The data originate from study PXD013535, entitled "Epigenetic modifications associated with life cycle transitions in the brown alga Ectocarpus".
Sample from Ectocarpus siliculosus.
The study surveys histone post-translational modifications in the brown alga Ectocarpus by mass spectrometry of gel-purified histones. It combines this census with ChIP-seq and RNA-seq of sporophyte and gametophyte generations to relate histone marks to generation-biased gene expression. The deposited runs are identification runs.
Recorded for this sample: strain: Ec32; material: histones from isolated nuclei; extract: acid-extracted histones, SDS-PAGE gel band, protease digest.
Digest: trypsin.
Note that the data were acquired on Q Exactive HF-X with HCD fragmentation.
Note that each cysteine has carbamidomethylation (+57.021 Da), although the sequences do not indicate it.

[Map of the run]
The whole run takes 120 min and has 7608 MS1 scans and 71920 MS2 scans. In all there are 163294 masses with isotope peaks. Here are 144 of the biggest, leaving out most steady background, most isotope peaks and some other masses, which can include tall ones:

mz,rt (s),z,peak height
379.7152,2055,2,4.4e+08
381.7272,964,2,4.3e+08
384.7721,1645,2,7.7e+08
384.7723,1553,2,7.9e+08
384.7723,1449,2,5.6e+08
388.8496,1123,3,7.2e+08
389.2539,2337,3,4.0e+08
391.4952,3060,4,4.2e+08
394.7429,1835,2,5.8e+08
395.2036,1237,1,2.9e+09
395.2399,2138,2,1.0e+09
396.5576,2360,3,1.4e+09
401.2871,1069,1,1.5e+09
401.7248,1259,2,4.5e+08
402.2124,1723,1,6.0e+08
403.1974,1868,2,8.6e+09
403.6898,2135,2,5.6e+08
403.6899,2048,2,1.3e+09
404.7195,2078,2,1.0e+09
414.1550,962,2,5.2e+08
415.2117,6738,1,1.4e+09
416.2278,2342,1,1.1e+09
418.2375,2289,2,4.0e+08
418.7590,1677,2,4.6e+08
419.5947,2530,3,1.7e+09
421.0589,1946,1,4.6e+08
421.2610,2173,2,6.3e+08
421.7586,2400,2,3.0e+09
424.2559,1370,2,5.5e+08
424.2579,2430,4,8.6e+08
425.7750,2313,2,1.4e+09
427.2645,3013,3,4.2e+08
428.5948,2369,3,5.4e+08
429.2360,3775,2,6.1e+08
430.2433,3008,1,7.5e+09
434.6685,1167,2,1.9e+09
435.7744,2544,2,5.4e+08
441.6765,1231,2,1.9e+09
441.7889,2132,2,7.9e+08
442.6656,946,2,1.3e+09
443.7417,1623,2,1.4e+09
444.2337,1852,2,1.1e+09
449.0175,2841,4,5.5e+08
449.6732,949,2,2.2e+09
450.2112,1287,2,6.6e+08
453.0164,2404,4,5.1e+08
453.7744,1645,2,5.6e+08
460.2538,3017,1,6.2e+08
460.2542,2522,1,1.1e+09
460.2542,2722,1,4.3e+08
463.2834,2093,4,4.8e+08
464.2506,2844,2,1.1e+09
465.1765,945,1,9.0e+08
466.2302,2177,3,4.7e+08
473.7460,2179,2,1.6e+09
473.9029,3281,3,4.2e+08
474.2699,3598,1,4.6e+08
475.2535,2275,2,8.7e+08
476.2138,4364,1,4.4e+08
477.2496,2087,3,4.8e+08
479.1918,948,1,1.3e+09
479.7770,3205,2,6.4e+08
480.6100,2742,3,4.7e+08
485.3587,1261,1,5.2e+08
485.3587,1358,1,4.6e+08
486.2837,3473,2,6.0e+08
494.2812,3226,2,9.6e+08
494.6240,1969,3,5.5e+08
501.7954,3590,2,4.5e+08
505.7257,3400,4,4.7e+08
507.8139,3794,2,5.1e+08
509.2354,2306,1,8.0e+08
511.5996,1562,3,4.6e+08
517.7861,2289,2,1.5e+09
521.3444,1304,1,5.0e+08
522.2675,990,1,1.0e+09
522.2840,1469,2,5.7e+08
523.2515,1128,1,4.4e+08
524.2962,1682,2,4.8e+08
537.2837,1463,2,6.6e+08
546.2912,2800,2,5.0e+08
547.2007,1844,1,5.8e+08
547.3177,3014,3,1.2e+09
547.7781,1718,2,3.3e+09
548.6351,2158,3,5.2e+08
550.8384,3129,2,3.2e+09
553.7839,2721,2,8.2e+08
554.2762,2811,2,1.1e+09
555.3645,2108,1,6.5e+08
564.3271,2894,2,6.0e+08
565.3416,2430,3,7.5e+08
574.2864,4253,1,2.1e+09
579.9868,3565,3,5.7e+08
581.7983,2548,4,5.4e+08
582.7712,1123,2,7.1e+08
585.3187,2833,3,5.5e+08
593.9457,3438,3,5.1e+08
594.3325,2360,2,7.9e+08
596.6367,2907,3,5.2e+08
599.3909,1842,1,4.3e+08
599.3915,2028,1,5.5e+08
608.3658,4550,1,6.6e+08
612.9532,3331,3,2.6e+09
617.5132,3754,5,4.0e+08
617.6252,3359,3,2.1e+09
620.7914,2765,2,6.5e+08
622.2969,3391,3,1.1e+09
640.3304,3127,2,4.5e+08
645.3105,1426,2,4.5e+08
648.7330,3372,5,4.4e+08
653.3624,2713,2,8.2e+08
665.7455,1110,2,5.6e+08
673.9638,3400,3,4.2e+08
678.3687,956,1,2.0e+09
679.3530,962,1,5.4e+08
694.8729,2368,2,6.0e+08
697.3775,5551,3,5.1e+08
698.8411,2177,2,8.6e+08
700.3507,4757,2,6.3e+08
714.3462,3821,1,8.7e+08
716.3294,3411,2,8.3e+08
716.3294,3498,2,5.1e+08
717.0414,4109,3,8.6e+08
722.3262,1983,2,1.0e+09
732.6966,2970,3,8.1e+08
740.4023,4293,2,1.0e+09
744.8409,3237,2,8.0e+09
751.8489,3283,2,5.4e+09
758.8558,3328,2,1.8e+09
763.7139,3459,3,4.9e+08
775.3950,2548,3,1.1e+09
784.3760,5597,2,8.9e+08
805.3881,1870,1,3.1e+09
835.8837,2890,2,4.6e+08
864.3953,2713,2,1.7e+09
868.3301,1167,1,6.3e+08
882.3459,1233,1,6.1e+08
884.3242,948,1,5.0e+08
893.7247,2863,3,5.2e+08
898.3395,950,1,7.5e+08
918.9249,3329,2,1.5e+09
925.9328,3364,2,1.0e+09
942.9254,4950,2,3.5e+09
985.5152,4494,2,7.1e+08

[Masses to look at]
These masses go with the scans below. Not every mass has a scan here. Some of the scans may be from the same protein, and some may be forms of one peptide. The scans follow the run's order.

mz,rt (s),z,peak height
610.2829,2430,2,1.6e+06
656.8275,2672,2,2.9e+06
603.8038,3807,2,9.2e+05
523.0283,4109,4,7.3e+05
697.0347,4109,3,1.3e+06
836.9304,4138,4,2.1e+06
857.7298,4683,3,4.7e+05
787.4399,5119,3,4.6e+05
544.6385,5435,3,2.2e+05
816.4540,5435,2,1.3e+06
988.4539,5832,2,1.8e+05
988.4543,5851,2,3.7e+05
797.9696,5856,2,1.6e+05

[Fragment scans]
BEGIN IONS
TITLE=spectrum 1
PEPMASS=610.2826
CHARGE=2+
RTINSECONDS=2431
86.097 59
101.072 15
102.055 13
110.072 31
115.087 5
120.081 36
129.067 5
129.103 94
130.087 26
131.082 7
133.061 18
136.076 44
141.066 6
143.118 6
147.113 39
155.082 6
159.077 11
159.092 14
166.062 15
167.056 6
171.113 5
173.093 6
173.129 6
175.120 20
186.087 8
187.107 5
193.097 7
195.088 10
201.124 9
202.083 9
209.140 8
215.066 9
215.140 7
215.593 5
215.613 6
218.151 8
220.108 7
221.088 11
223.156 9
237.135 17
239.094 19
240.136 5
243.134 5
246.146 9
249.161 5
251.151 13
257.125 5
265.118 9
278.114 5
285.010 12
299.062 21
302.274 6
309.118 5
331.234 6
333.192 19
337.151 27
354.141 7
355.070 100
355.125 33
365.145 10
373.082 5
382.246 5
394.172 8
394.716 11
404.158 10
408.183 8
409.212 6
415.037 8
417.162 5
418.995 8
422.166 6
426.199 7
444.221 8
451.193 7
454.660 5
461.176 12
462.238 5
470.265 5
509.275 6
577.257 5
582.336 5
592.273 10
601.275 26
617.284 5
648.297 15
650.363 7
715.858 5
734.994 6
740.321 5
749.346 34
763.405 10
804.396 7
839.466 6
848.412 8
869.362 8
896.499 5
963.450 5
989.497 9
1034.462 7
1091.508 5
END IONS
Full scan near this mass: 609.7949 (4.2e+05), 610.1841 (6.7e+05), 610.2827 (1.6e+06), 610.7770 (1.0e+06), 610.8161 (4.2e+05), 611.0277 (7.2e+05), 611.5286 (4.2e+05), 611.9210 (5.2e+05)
Possible sequences:
#1 QGADVTADEWK: 99%
Explained peaks:
101.072: a1
102.055: immonium E
129.103: y1-H2O
130.087: y1-NH3
147.113: y1
159.092: immonium W
186.087: b2
257.125: b3
333.192: y2
354.141: b4-H2O
355.125: b4-NH3
417.162: int(TADE)
444.221: y3-H2O
462.238: y3
577.257: y4
601.275: p-H2O^2
648.297: y5
740.321: b8-H2O
749.346: y6
848.412: y7
869.362: b9-H2O
963.450: y8
1034.462: y9
1091.508: y10

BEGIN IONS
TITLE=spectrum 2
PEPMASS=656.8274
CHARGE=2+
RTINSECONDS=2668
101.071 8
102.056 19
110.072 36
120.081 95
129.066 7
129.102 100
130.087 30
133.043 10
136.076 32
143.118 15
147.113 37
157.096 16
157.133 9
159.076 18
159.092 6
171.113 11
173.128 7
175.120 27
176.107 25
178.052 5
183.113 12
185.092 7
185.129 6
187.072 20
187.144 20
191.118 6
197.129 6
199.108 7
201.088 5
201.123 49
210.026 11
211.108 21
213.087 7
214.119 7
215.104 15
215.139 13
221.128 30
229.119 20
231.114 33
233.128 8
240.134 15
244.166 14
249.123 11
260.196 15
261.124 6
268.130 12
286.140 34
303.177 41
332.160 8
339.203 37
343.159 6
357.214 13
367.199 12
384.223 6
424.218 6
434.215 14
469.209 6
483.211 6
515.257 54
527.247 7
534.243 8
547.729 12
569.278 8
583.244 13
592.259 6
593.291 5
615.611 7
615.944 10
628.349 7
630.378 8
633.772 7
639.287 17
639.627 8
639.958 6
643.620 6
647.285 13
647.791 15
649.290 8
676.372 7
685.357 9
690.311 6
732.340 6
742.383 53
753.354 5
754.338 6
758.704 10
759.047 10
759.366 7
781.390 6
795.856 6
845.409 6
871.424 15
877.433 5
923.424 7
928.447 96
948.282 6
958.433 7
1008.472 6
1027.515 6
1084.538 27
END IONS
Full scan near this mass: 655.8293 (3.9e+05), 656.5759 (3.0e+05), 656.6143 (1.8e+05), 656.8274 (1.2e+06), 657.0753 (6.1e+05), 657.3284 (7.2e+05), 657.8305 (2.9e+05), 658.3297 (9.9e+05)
Possible sequences:
#1 EVGVGEGGLPDGAR: 99%
Explained peaks:
102.056: a1
175.120: y1
201.123: a2
211.108: b2-H2O
214.119: int(GVG)
229.119: b2
268.130: b3-H2O
286.140: b3
303.177: y3
343.159: int(GVGE)
367.199: b4-H2O
424.218: b5-H2O
515.257: y5
685.357: y7
742.383: y8
871.424: y9
877.433: b10-H2O
928.447: y10
1027.515: y11
1084.538: y12

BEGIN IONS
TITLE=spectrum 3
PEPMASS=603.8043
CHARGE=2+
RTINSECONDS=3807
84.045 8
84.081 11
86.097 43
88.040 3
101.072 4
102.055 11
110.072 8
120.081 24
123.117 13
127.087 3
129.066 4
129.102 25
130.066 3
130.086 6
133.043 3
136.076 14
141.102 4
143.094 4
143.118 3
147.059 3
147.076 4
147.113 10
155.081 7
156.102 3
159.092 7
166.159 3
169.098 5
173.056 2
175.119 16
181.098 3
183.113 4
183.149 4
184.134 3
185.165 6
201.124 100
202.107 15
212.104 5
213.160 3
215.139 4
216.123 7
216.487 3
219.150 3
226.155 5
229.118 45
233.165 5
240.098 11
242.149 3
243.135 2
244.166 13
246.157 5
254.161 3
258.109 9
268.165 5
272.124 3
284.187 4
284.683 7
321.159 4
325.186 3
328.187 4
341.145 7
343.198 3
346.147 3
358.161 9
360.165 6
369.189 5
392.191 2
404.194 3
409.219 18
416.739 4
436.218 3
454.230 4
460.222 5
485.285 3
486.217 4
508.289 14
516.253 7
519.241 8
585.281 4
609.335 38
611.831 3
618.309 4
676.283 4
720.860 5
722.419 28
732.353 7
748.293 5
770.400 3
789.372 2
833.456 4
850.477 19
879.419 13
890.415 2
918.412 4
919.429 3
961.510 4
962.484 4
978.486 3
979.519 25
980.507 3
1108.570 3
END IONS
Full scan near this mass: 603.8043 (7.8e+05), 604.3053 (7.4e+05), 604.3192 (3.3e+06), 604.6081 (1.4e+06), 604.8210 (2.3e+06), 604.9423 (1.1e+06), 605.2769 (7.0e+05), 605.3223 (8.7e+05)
Possible sequences:
#1 DLVFNVGEDAK: 99%
Explained peaks:
84.045: immonium E-H2O
84.081: immonium K-NH3
86.097: immonium L/I
88.040: a1
102.055: immonium E
120.081: immonium F
129.102: y1-H2O
130.086: y1-NH3
147.113: y1
201.124: a2
229.118: b2
328.187: b3
519.241: y5
618.309: y6
732.353: y7
879.419: y8
978.486: y9
Further peaks fit a co-eluting peptide: DIEQLTVYAR/2 at m/z 604.32, with y1 175.119, y2 246.157, b3 358.161, y3 409.219, b4 486.217, y4 508.289, y5 609.335, y6 722.419, y7 850.477, b8 962.484, y8 979.519

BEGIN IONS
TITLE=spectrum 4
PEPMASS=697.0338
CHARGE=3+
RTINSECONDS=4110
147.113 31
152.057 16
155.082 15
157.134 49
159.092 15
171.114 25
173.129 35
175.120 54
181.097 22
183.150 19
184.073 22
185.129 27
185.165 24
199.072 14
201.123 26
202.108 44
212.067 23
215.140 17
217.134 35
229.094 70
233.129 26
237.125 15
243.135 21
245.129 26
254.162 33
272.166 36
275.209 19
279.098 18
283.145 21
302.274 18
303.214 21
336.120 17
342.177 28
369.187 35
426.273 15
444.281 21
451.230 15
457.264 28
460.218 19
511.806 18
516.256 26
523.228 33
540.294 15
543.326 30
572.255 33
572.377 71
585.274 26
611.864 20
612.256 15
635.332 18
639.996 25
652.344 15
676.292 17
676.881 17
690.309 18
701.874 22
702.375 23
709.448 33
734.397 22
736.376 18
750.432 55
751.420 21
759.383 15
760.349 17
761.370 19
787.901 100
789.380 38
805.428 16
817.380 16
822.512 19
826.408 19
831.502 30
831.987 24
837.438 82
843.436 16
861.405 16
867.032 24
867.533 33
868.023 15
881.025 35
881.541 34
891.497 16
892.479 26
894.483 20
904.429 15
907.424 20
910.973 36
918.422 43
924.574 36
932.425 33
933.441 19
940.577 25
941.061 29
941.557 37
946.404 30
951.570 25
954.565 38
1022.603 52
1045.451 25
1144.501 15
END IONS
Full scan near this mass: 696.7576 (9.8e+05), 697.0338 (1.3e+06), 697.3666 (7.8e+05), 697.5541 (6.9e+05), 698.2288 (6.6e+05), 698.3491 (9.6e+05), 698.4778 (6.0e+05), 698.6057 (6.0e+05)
Possible sequences:
#1 LGPFVGDVFQDIRPDEKR with an M+1 precursor: 90%
Explained peaks:
171.114: b2
175.120: y1
303.214: y2
457.264: y7^2
652.344: y10^2
701.874: y11^2
702.375: y11^2 13C
759.383: y12^2
787.901: y13^2
837.438: y14^2
910.973: y15^2

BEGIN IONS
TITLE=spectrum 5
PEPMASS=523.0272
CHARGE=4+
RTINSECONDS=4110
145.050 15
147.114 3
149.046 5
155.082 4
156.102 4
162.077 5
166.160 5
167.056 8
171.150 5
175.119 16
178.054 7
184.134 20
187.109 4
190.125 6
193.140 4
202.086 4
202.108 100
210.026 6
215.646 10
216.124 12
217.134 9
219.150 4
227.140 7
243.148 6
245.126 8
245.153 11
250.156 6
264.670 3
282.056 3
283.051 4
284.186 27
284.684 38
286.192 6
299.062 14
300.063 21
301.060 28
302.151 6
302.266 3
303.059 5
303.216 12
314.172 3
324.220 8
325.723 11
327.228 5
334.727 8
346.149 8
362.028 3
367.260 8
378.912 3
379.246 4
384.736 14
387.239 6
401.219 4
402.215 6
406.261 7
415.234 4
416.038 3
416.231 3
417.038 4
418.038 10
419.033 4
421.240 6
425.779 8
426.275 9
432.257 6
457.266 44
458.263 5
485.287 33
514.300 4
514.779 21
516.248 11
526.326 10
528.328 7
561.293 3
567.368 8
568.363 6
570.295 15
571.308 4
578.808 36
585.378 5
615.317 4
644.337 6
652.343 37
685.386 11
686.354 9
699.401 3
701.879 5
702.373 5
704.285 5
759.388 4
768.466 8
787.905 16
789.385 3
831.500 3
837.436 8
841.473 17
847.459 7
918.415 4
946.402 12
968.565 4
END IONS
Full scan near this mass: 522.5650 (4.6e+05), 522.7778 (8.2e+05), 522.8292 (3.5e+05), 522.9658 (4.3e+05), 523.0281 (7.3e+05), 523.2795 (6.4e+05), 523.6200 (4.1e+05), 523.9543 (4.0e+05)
Possible sequences:
#1 LGPFVGDVFQDIRPDEKR with an M+1 precursor: 99%
Explained peaks:
175.119: y1
250.156: b3-H2O
286.192: y2-NH3
302.151: int(GPF)
303.216: y2
387.239: a4
401.219: int(GPFV)
415.234: b4
432.257: y3
457.266: y7^2
514.300: b5
514.779: y8^2
516.248: int(PFVGD)
570.295: y9-NH3^2
578.808: y9^2
615.317: int(PFVGDV)
644.337: y5
652.343: y10^2
686.354: b7
701.879: y11^2
759.388: y12^2
787.905: y13^2
837.436: y14^2

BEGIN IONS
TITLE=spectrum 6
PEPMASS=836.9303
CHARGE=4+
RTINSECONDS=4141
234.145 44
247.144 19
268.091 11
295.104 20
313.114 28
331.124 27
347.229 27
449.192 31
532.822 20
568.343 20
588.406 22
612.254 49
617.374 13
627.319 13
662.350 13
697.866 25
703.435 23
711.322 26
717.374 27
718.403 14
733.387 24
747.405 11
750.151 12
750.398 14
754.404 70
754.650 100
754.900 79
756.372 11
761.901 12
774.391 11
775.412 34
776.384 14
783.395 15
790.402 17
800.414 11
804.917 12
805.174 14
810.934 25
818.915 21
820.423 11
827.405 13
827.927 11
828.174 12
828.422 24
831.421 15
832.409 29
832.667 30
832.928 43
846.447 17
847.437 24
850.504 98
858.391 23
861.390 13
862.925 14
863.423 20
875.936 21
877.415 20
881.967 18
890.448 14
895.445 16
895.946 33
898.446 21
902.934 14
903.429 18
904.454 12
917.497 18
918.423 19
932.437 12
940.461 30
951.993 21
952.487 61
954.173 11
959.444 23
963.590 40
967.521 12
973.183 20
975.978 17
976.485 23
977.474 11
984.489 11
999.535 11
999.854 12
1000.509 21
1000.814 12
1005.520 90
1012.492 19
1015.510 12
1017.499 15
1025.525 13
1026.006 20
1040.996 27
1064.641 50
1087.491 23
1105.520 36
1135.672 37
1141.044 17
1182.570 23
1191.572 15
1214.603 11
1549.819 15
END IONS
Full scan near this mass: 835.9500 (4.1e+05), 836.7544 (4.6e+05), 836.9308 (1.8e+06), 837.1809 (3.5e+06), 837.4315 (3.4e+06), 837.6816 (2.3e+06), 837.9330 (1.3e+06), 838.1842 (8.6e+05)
Possible sequences: unknown

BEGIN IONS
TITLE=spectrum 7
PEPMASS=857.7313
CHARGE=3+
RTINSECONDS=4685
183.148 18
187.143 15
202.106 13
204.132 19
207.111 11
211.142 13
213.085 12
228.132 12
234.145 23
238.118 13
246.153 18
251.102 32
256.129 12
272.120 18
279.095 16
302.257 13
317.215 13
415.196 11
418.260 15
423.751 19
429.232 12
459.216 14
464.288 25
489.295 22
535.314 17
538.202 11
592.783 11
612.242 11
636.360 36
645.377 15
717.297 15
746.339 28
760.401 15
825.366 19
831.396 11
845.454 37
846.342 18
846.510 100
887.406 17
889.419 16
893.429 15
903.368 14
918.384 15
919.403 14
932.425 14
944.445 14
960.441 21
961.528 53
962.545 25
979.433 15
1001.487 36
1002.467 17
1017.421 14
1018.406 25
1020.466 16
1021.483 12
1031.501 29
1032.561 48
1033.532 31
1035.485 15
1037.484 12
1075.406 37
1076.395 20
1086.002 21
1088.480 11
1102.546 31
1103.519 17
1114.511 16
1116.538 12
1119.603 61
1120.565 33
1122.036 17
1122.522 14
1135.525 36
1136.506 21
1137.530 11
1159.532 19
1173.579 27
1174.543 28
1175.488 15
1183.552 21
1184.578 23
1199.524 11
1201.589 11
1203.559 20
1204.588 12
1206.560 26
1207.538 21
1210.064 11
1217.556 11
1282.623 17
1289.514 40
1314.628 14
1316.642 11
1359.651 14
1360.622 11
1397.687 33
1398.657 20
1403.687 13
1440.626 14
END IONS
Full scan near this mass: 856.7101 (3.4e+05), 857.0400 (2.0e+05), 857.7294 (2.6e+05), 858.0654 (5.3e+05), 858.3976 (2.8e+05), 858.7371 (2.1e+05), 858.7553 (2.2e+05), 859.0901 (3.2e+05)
Possible sequences:
#1 SAGKDEEEGDGVDYSADPITAFLGK: 99%
Explained peaks:
204.132: y2
272.120: int(DGV)
317.215: y3
423.751: y8^2
459.216: b5
464.288: y4
535.314: y5
538.202: b11^2
636.360: y6
717.297: b7
846.342: b8
846.510: y8
903.368: b9
919.403: y18-NH3^2
961.528: y9
1018.406: b10
1032.561: y10
1075.406: b11
1114.511: y21^2
1119.603: y11
1289.514: b13
1397.687: y13

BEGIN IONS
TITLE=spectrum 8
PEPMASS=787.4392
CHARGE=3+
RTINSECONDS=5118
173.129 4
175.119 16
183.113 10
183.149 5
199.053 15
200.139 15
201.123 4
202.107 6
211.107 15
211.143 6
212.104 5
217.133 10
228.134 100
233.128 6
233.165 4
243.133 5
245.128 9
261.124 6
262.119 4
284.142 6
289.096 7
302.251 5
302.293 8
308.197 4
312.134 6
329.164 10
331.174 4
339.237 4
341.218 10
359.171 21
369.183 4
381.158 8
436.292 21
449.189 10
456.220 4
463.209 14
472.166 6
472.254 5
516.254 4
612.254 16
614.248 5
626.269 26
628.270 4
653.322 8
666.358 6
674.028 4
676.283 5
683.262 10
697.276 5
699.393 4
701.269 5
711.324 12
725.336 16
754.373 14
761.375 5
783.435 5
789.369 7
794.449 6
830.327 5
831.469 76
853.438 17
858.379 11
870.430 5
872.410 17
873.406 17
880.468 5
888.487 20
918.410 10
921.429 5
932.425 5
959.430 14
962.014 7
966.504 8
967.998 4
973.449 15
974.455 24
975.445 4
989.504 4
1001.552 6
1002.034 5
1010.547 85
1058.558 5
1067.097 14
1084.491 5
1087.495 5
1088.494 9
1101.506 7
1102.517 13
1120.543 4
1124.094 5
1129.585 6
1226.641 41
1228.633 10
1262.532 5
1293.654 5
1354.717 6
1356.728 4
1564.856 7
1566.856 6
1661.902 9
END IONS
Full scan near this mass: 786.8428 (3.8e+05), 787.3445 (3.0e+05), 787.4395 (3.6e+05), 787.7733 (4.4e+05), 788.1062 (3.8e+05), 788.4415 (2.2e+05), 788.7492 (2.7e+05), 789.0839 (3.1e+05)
Possible sequences:
#1 INLPFNPPIKPYIVTTTFER: 99%
Explained peaks:
173.129: int(VT-CO)
175.119: y1
183.113: int(VT-H2O)
183.149: int(LP-CO)
200.139: a2
201.123: int(VT)
211.107: b2-NH3
211.143: int(LP)
212.104: int(NP)
217.133: int(PF-CO)
228.134: b2
233.128: int(PY-CO)
245.128: int(PF)
261.124: int(PY)
262.119: int(FN)
308.197: int(PPI)
339.237: int(PIK)
341.218: b3
359.171: int(PFN)
369.183: y6-NH3^2
436.292: int(PPIK)
456.220: int(PFNP)
472.254: int(NLPF)
653.322: y5
666.358: int(PFNPPI)
699.393: b6
754.373: y6
831.469: y14^2
853.438: y7
888.487: y15^2
962.014: y16^2
1001.552: y17-H2O^2
1002.034: y17-NH3^2
1010.547: y17^2
1058.558: y18-NH3^2
1067.097: y18^2
1124.094: y19^2
1129.585: y9
1226.641: y10
1354.717: y11
1564.856: y13
1661.902: y14

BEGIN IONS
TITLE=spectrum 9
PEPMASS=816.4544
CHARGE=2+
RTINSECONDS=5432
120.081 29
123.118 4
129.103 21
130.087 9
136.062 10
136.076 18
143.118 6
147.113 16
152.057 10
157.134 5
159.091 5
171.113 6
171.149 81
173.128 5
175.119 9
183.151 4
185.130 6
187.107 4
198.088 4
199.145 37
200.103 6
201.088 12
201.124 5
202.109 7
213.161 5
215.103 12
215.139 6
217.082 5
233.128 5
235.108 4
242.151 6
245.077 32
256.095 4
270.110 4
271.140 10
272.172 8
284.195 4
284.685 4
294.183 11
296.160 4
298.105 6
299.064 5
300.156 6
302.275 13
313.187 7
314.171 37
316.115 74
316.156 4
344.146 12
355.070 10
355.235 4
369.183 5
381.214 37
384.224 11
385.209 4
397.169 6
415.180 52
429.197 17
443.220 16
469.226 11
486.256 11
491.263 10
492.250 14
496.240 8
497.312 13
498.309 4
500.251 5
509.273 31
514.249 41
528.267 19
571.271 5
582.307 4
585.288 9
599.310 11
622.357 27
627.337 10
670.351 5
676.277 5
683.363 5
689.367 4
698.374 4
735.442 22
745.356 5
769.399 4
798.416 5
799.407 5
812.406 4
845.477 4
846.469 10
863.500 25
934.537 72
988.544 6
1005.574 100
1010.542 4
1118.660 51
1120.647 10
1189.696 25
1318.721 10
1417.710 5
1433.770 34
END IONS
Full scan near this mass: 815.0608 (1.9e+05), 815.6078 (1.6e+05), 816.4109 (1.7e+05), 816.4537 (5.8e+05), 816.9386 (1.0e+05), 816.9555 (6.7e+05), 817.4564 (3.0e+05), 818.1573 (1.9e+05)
Possible sequences:
#1 VVDEAIAAQLLQSFK: 99%
Explained peaks:
120.081: immonium F
129.103: y1-H2O
130.087: y1-NH3
147.113: y1
157.134: int(AI-CO)
171.149: a2
185.130: int(AI)
187.107: int(VD-CO)
199.145: b2
200.103: int(AQ)
201.088: int(EA)
215.103: int(VD)
217.082: int(DE-CO)
235.108: int(SF)
242.151: int(QL)
245.077: int(DE)
271.140: int(AAQ)
294.183: y2
296.160: b3-H2O
298.105: int(DEA-H2O)
313.187: int(AQL)
314.171: b3
316.115: int(DEA)
344.146: int(VDE)
355.235: int(QLL)
381.214: y3
384.224: int(IAAQ)
385.209: int(EAIA)
415.180: int(VDEA)
429.197: int(DEAI)
443.220: b4
486.256: a5
491.263: y4-H2O
492.250: y4-NH3
496.240: b5-H2O
509.273: y4
514.249: b5
622.357: y5
627.337: b6
698.374: b7
735.442: y6
846.469: y7-NH3
863.500: y7
934.537: y8
988.544: y9-NH3
1005.574: y9
1118.660: y10
1189.696: y11
1433.770: y13

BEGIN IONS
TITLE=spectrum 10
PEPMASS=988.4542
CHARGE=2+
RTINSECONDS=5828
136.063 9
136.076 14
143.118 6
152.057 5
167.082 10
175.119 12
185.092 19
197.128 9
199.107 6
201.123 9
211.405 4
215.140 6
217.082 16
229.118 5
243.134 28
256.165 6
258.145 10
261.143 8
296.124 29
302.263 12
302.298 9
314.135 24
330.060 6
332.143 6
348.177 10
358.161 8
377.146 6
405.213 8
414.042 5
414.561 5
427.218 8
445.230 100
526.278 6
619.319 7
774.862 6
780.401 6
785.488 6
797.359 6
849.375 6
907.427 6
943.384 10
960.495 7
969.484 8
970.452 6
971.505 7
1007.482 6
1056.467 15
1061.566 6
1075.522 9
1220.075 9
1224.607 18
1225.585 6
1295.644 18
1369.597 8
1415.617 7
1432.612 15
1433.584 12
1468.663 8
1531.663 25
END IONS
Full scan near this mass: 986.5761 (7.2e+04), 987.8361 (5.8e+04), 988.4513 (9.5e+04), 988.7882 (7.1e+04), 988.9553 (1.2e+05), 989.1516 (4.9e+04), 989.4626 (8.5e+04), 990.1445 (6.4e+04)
Possible sequences:
#1 KFEDFM[+15.9949]ELFNDVPSEL: 90%
Explained peaks:
243.134: y2-H2O
261.143: y2
296.124: int(PSE-H2O)
314.135: int(PSE)
348.177: y3
377.146: int(FND)
405.213: b3
427.218: y4-H2O
445.230: y4
526.278: y5-H2O
849.375: b14-H2O^2
943.384: b7
1056.467: b8
1432.612: b11
1531.663: b12

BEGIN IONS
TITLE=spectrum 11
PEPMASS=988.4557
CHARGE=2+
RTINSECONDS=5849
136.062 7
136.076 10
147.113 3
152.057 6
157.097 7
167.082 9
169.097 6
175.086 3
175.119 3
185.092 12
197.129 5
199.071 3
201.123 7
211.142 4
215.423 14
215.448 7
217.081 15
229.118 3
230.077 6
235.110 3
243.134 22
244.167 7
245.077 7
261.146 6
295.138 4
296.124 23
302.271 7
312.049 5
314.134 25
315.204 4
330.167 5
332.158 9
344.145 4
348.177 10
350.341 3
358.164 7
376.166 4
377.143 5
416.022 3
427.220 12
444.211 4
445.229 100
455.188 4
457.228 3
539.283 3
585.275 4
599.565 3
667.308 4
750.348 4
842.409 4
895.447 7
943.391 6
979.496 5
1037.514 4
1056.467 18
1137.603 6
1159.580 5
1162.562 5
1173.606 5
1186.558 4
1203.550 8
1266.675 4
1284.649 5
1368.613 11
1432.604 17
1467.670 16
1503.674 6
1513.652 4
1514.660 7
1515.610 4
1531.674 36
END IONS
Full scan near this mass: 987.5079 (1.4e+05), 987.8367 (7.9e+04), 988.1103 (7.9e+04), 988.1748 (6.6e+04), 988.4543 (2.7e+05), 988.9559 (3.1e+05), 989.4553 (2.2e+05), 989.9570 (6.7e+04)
The same precursor as scan 10 and at about the same time. Recurring here: that scan's b7, b8, b11, b12, y2, y3 and y4.
Possible sequences:
#1 KFEDFM[+15.9949]ELFNDVPSEL: 99%
Explained peaks:
157.097: int(PS-CO)
167.082: int(PS-H2O)
185.092: int(PS)
197.129: int(VP)
199.071: int(SE-H2O)
217.081: int(SE)
230.077: int(ND)
243.134: y2-H2O
245.077: int(ED)
261.146: y2
296.124: int(PSE-H2O)
314.134: int(PSE)
330.167: y3-H2O
348.177: y3
377.143: int(FND)
427.220: y4-H2O
445.229: y4
667.308: b5
750.348: b6-CH4SO
943.391: b7
1056.467: b8
1162.562: y10
1203.550: b9
1368.613: b11-CH4SO
1432.604: b11
1467.670: b12-CH4SO
1503.674: a12
1513.652: b12-H2O
1514.660: b12-NH3
1531.674: b12

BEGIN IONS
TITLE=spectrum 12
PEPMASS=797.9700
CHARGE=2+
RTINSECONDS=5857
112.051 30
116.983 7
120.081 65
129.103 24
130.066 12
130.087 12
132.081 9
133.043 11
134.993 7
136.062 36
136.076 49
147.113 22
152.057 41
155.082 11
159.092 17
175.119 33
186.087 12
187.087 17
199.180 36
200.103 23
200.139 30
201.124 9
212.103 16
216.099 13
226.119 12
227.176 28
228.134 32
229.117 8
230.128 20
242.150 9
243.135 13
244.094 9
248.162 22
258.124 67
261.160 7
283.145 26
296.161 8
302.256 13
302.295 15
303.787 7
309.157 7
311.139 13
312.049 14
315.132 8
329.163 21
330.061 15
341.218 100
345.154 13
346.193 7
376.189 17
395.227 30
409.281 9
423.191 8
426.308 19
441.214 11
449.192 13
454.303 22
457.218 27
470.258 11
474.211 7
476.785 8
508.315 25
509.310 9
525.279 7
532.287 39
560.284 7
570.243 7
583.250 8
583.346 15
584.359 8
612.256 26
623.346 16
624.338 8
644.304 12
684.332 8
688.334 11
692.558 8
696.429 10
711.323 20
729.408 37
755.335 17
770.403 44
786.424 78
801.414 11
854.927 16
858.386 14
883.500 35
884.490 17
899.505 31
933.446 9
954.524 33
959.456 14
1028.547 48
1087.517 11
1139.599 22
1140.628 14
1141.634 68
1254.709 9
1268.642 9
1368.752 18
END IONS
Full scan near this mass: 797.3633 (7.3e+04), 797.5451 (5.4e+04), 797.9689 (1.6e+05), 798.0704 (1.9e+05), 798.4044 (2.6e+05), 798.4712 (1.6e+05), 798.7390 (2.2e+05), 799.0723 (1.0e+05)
Possible sequences:
#1 IINILELGPSWALR: 99%
Explained peaks:
159.092: immonium W
175.119: y1
199.180: a2
227.176: b2
341.218: b3
345.154: int(SWA)
426.308: a4
454.303: b4
470.258: int(NILE)
696.429: b6
729.408: y6
786.424: y7
899.505: y8
1028.547: y9
1141.634: y10
1254.709: y11
1368.752: y12
Further peaks fit a co-eluting peptide: AWAQINPGATNEGQAIFDLFTK/3 at m/z 798.07, with y1 147.113, y2 248.162, b2 258.124, b3 329.163, y3 395.227, b4 457.218, y4 508.315, y6 770.403, y8 954.524

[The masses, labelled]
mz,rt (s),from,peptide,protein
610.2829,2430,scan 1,QGADVTADEWK,Uncharacterized protein (D8LPW5)
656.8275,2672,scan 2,EVGVGEGGLPDGAR,Uncharacterized protein (D8LPW5)
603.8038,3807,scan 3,DLVFNVGEDAK,SnoaL-like domain-containing protein (D7FLC2)
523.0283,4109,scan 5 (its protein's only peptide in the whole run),LGPFVGDVFQDIRPDEKR with an M+1 precursor,Uncharacterized protein (D8LLB5) (rests on one peptide)
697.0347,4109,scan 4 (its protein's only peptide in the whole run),LGPFVGDVFQDIRPDEKR with an M+1 precursor,Uncharacterized protein (D8LLB5) (rests on one peptide)
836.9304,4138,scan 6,no label,-
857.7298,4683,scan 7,SAGKDEEEGDGVDYSADPITAFLGK,SnoaL-like domain-containing protein (D7FLC2)
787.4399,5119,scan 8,INLPFNPPIKPYIVTTTFER,SnoaL-like domain-containing protein (D7FLC2)
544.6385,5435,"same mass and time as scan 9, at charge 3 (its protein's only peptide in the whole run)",VVDEAIAAQLLQSFK,Dihydrolipoamide S-acetyltransferase (D7FM36) (rests on one peptide)
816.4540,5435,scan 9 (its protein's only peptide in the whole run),VVDEAIAAQLLQSFK,Dihydrolipoamide S-acetyltransferase (D7FM36) (rests on one peptide)
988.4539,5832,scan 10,KFEDFM[+15.9949]ELFNDVPSEL,Uncharacterized protein (D8LPW5)
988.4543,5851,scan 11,KFEDFM[+15.9949]ELFNDVPSEL,Uncharacterized protein (D8LPW5)
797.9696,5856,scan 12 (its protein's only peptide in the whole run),IINILELGPSWALR,Uncharacterized protein (D8LLB5) (rests on one peptide)

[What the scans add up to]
- Scans 1, 2, 10 and 11: 3 peptides of Uncharacterized protein (Esi_0056_0015, D8LPW5). These scans cover residues 118-131, 153-163 and 230-245 of its 245 residues.
- Scans 3, 7 and 8: 3 peptides of SnoaL-like domain-containing protein (Esi_0159_0010, D7FLC2). These scans cover residues 50-74, 89-99 and 188-207 of its 251 residues.
- Scans 4, 5 and 12: 2 peptides of Uncharacterized protein (Esi_0036_0056, D8LLB5). These scans cover residues 14-45 of its 125 residues.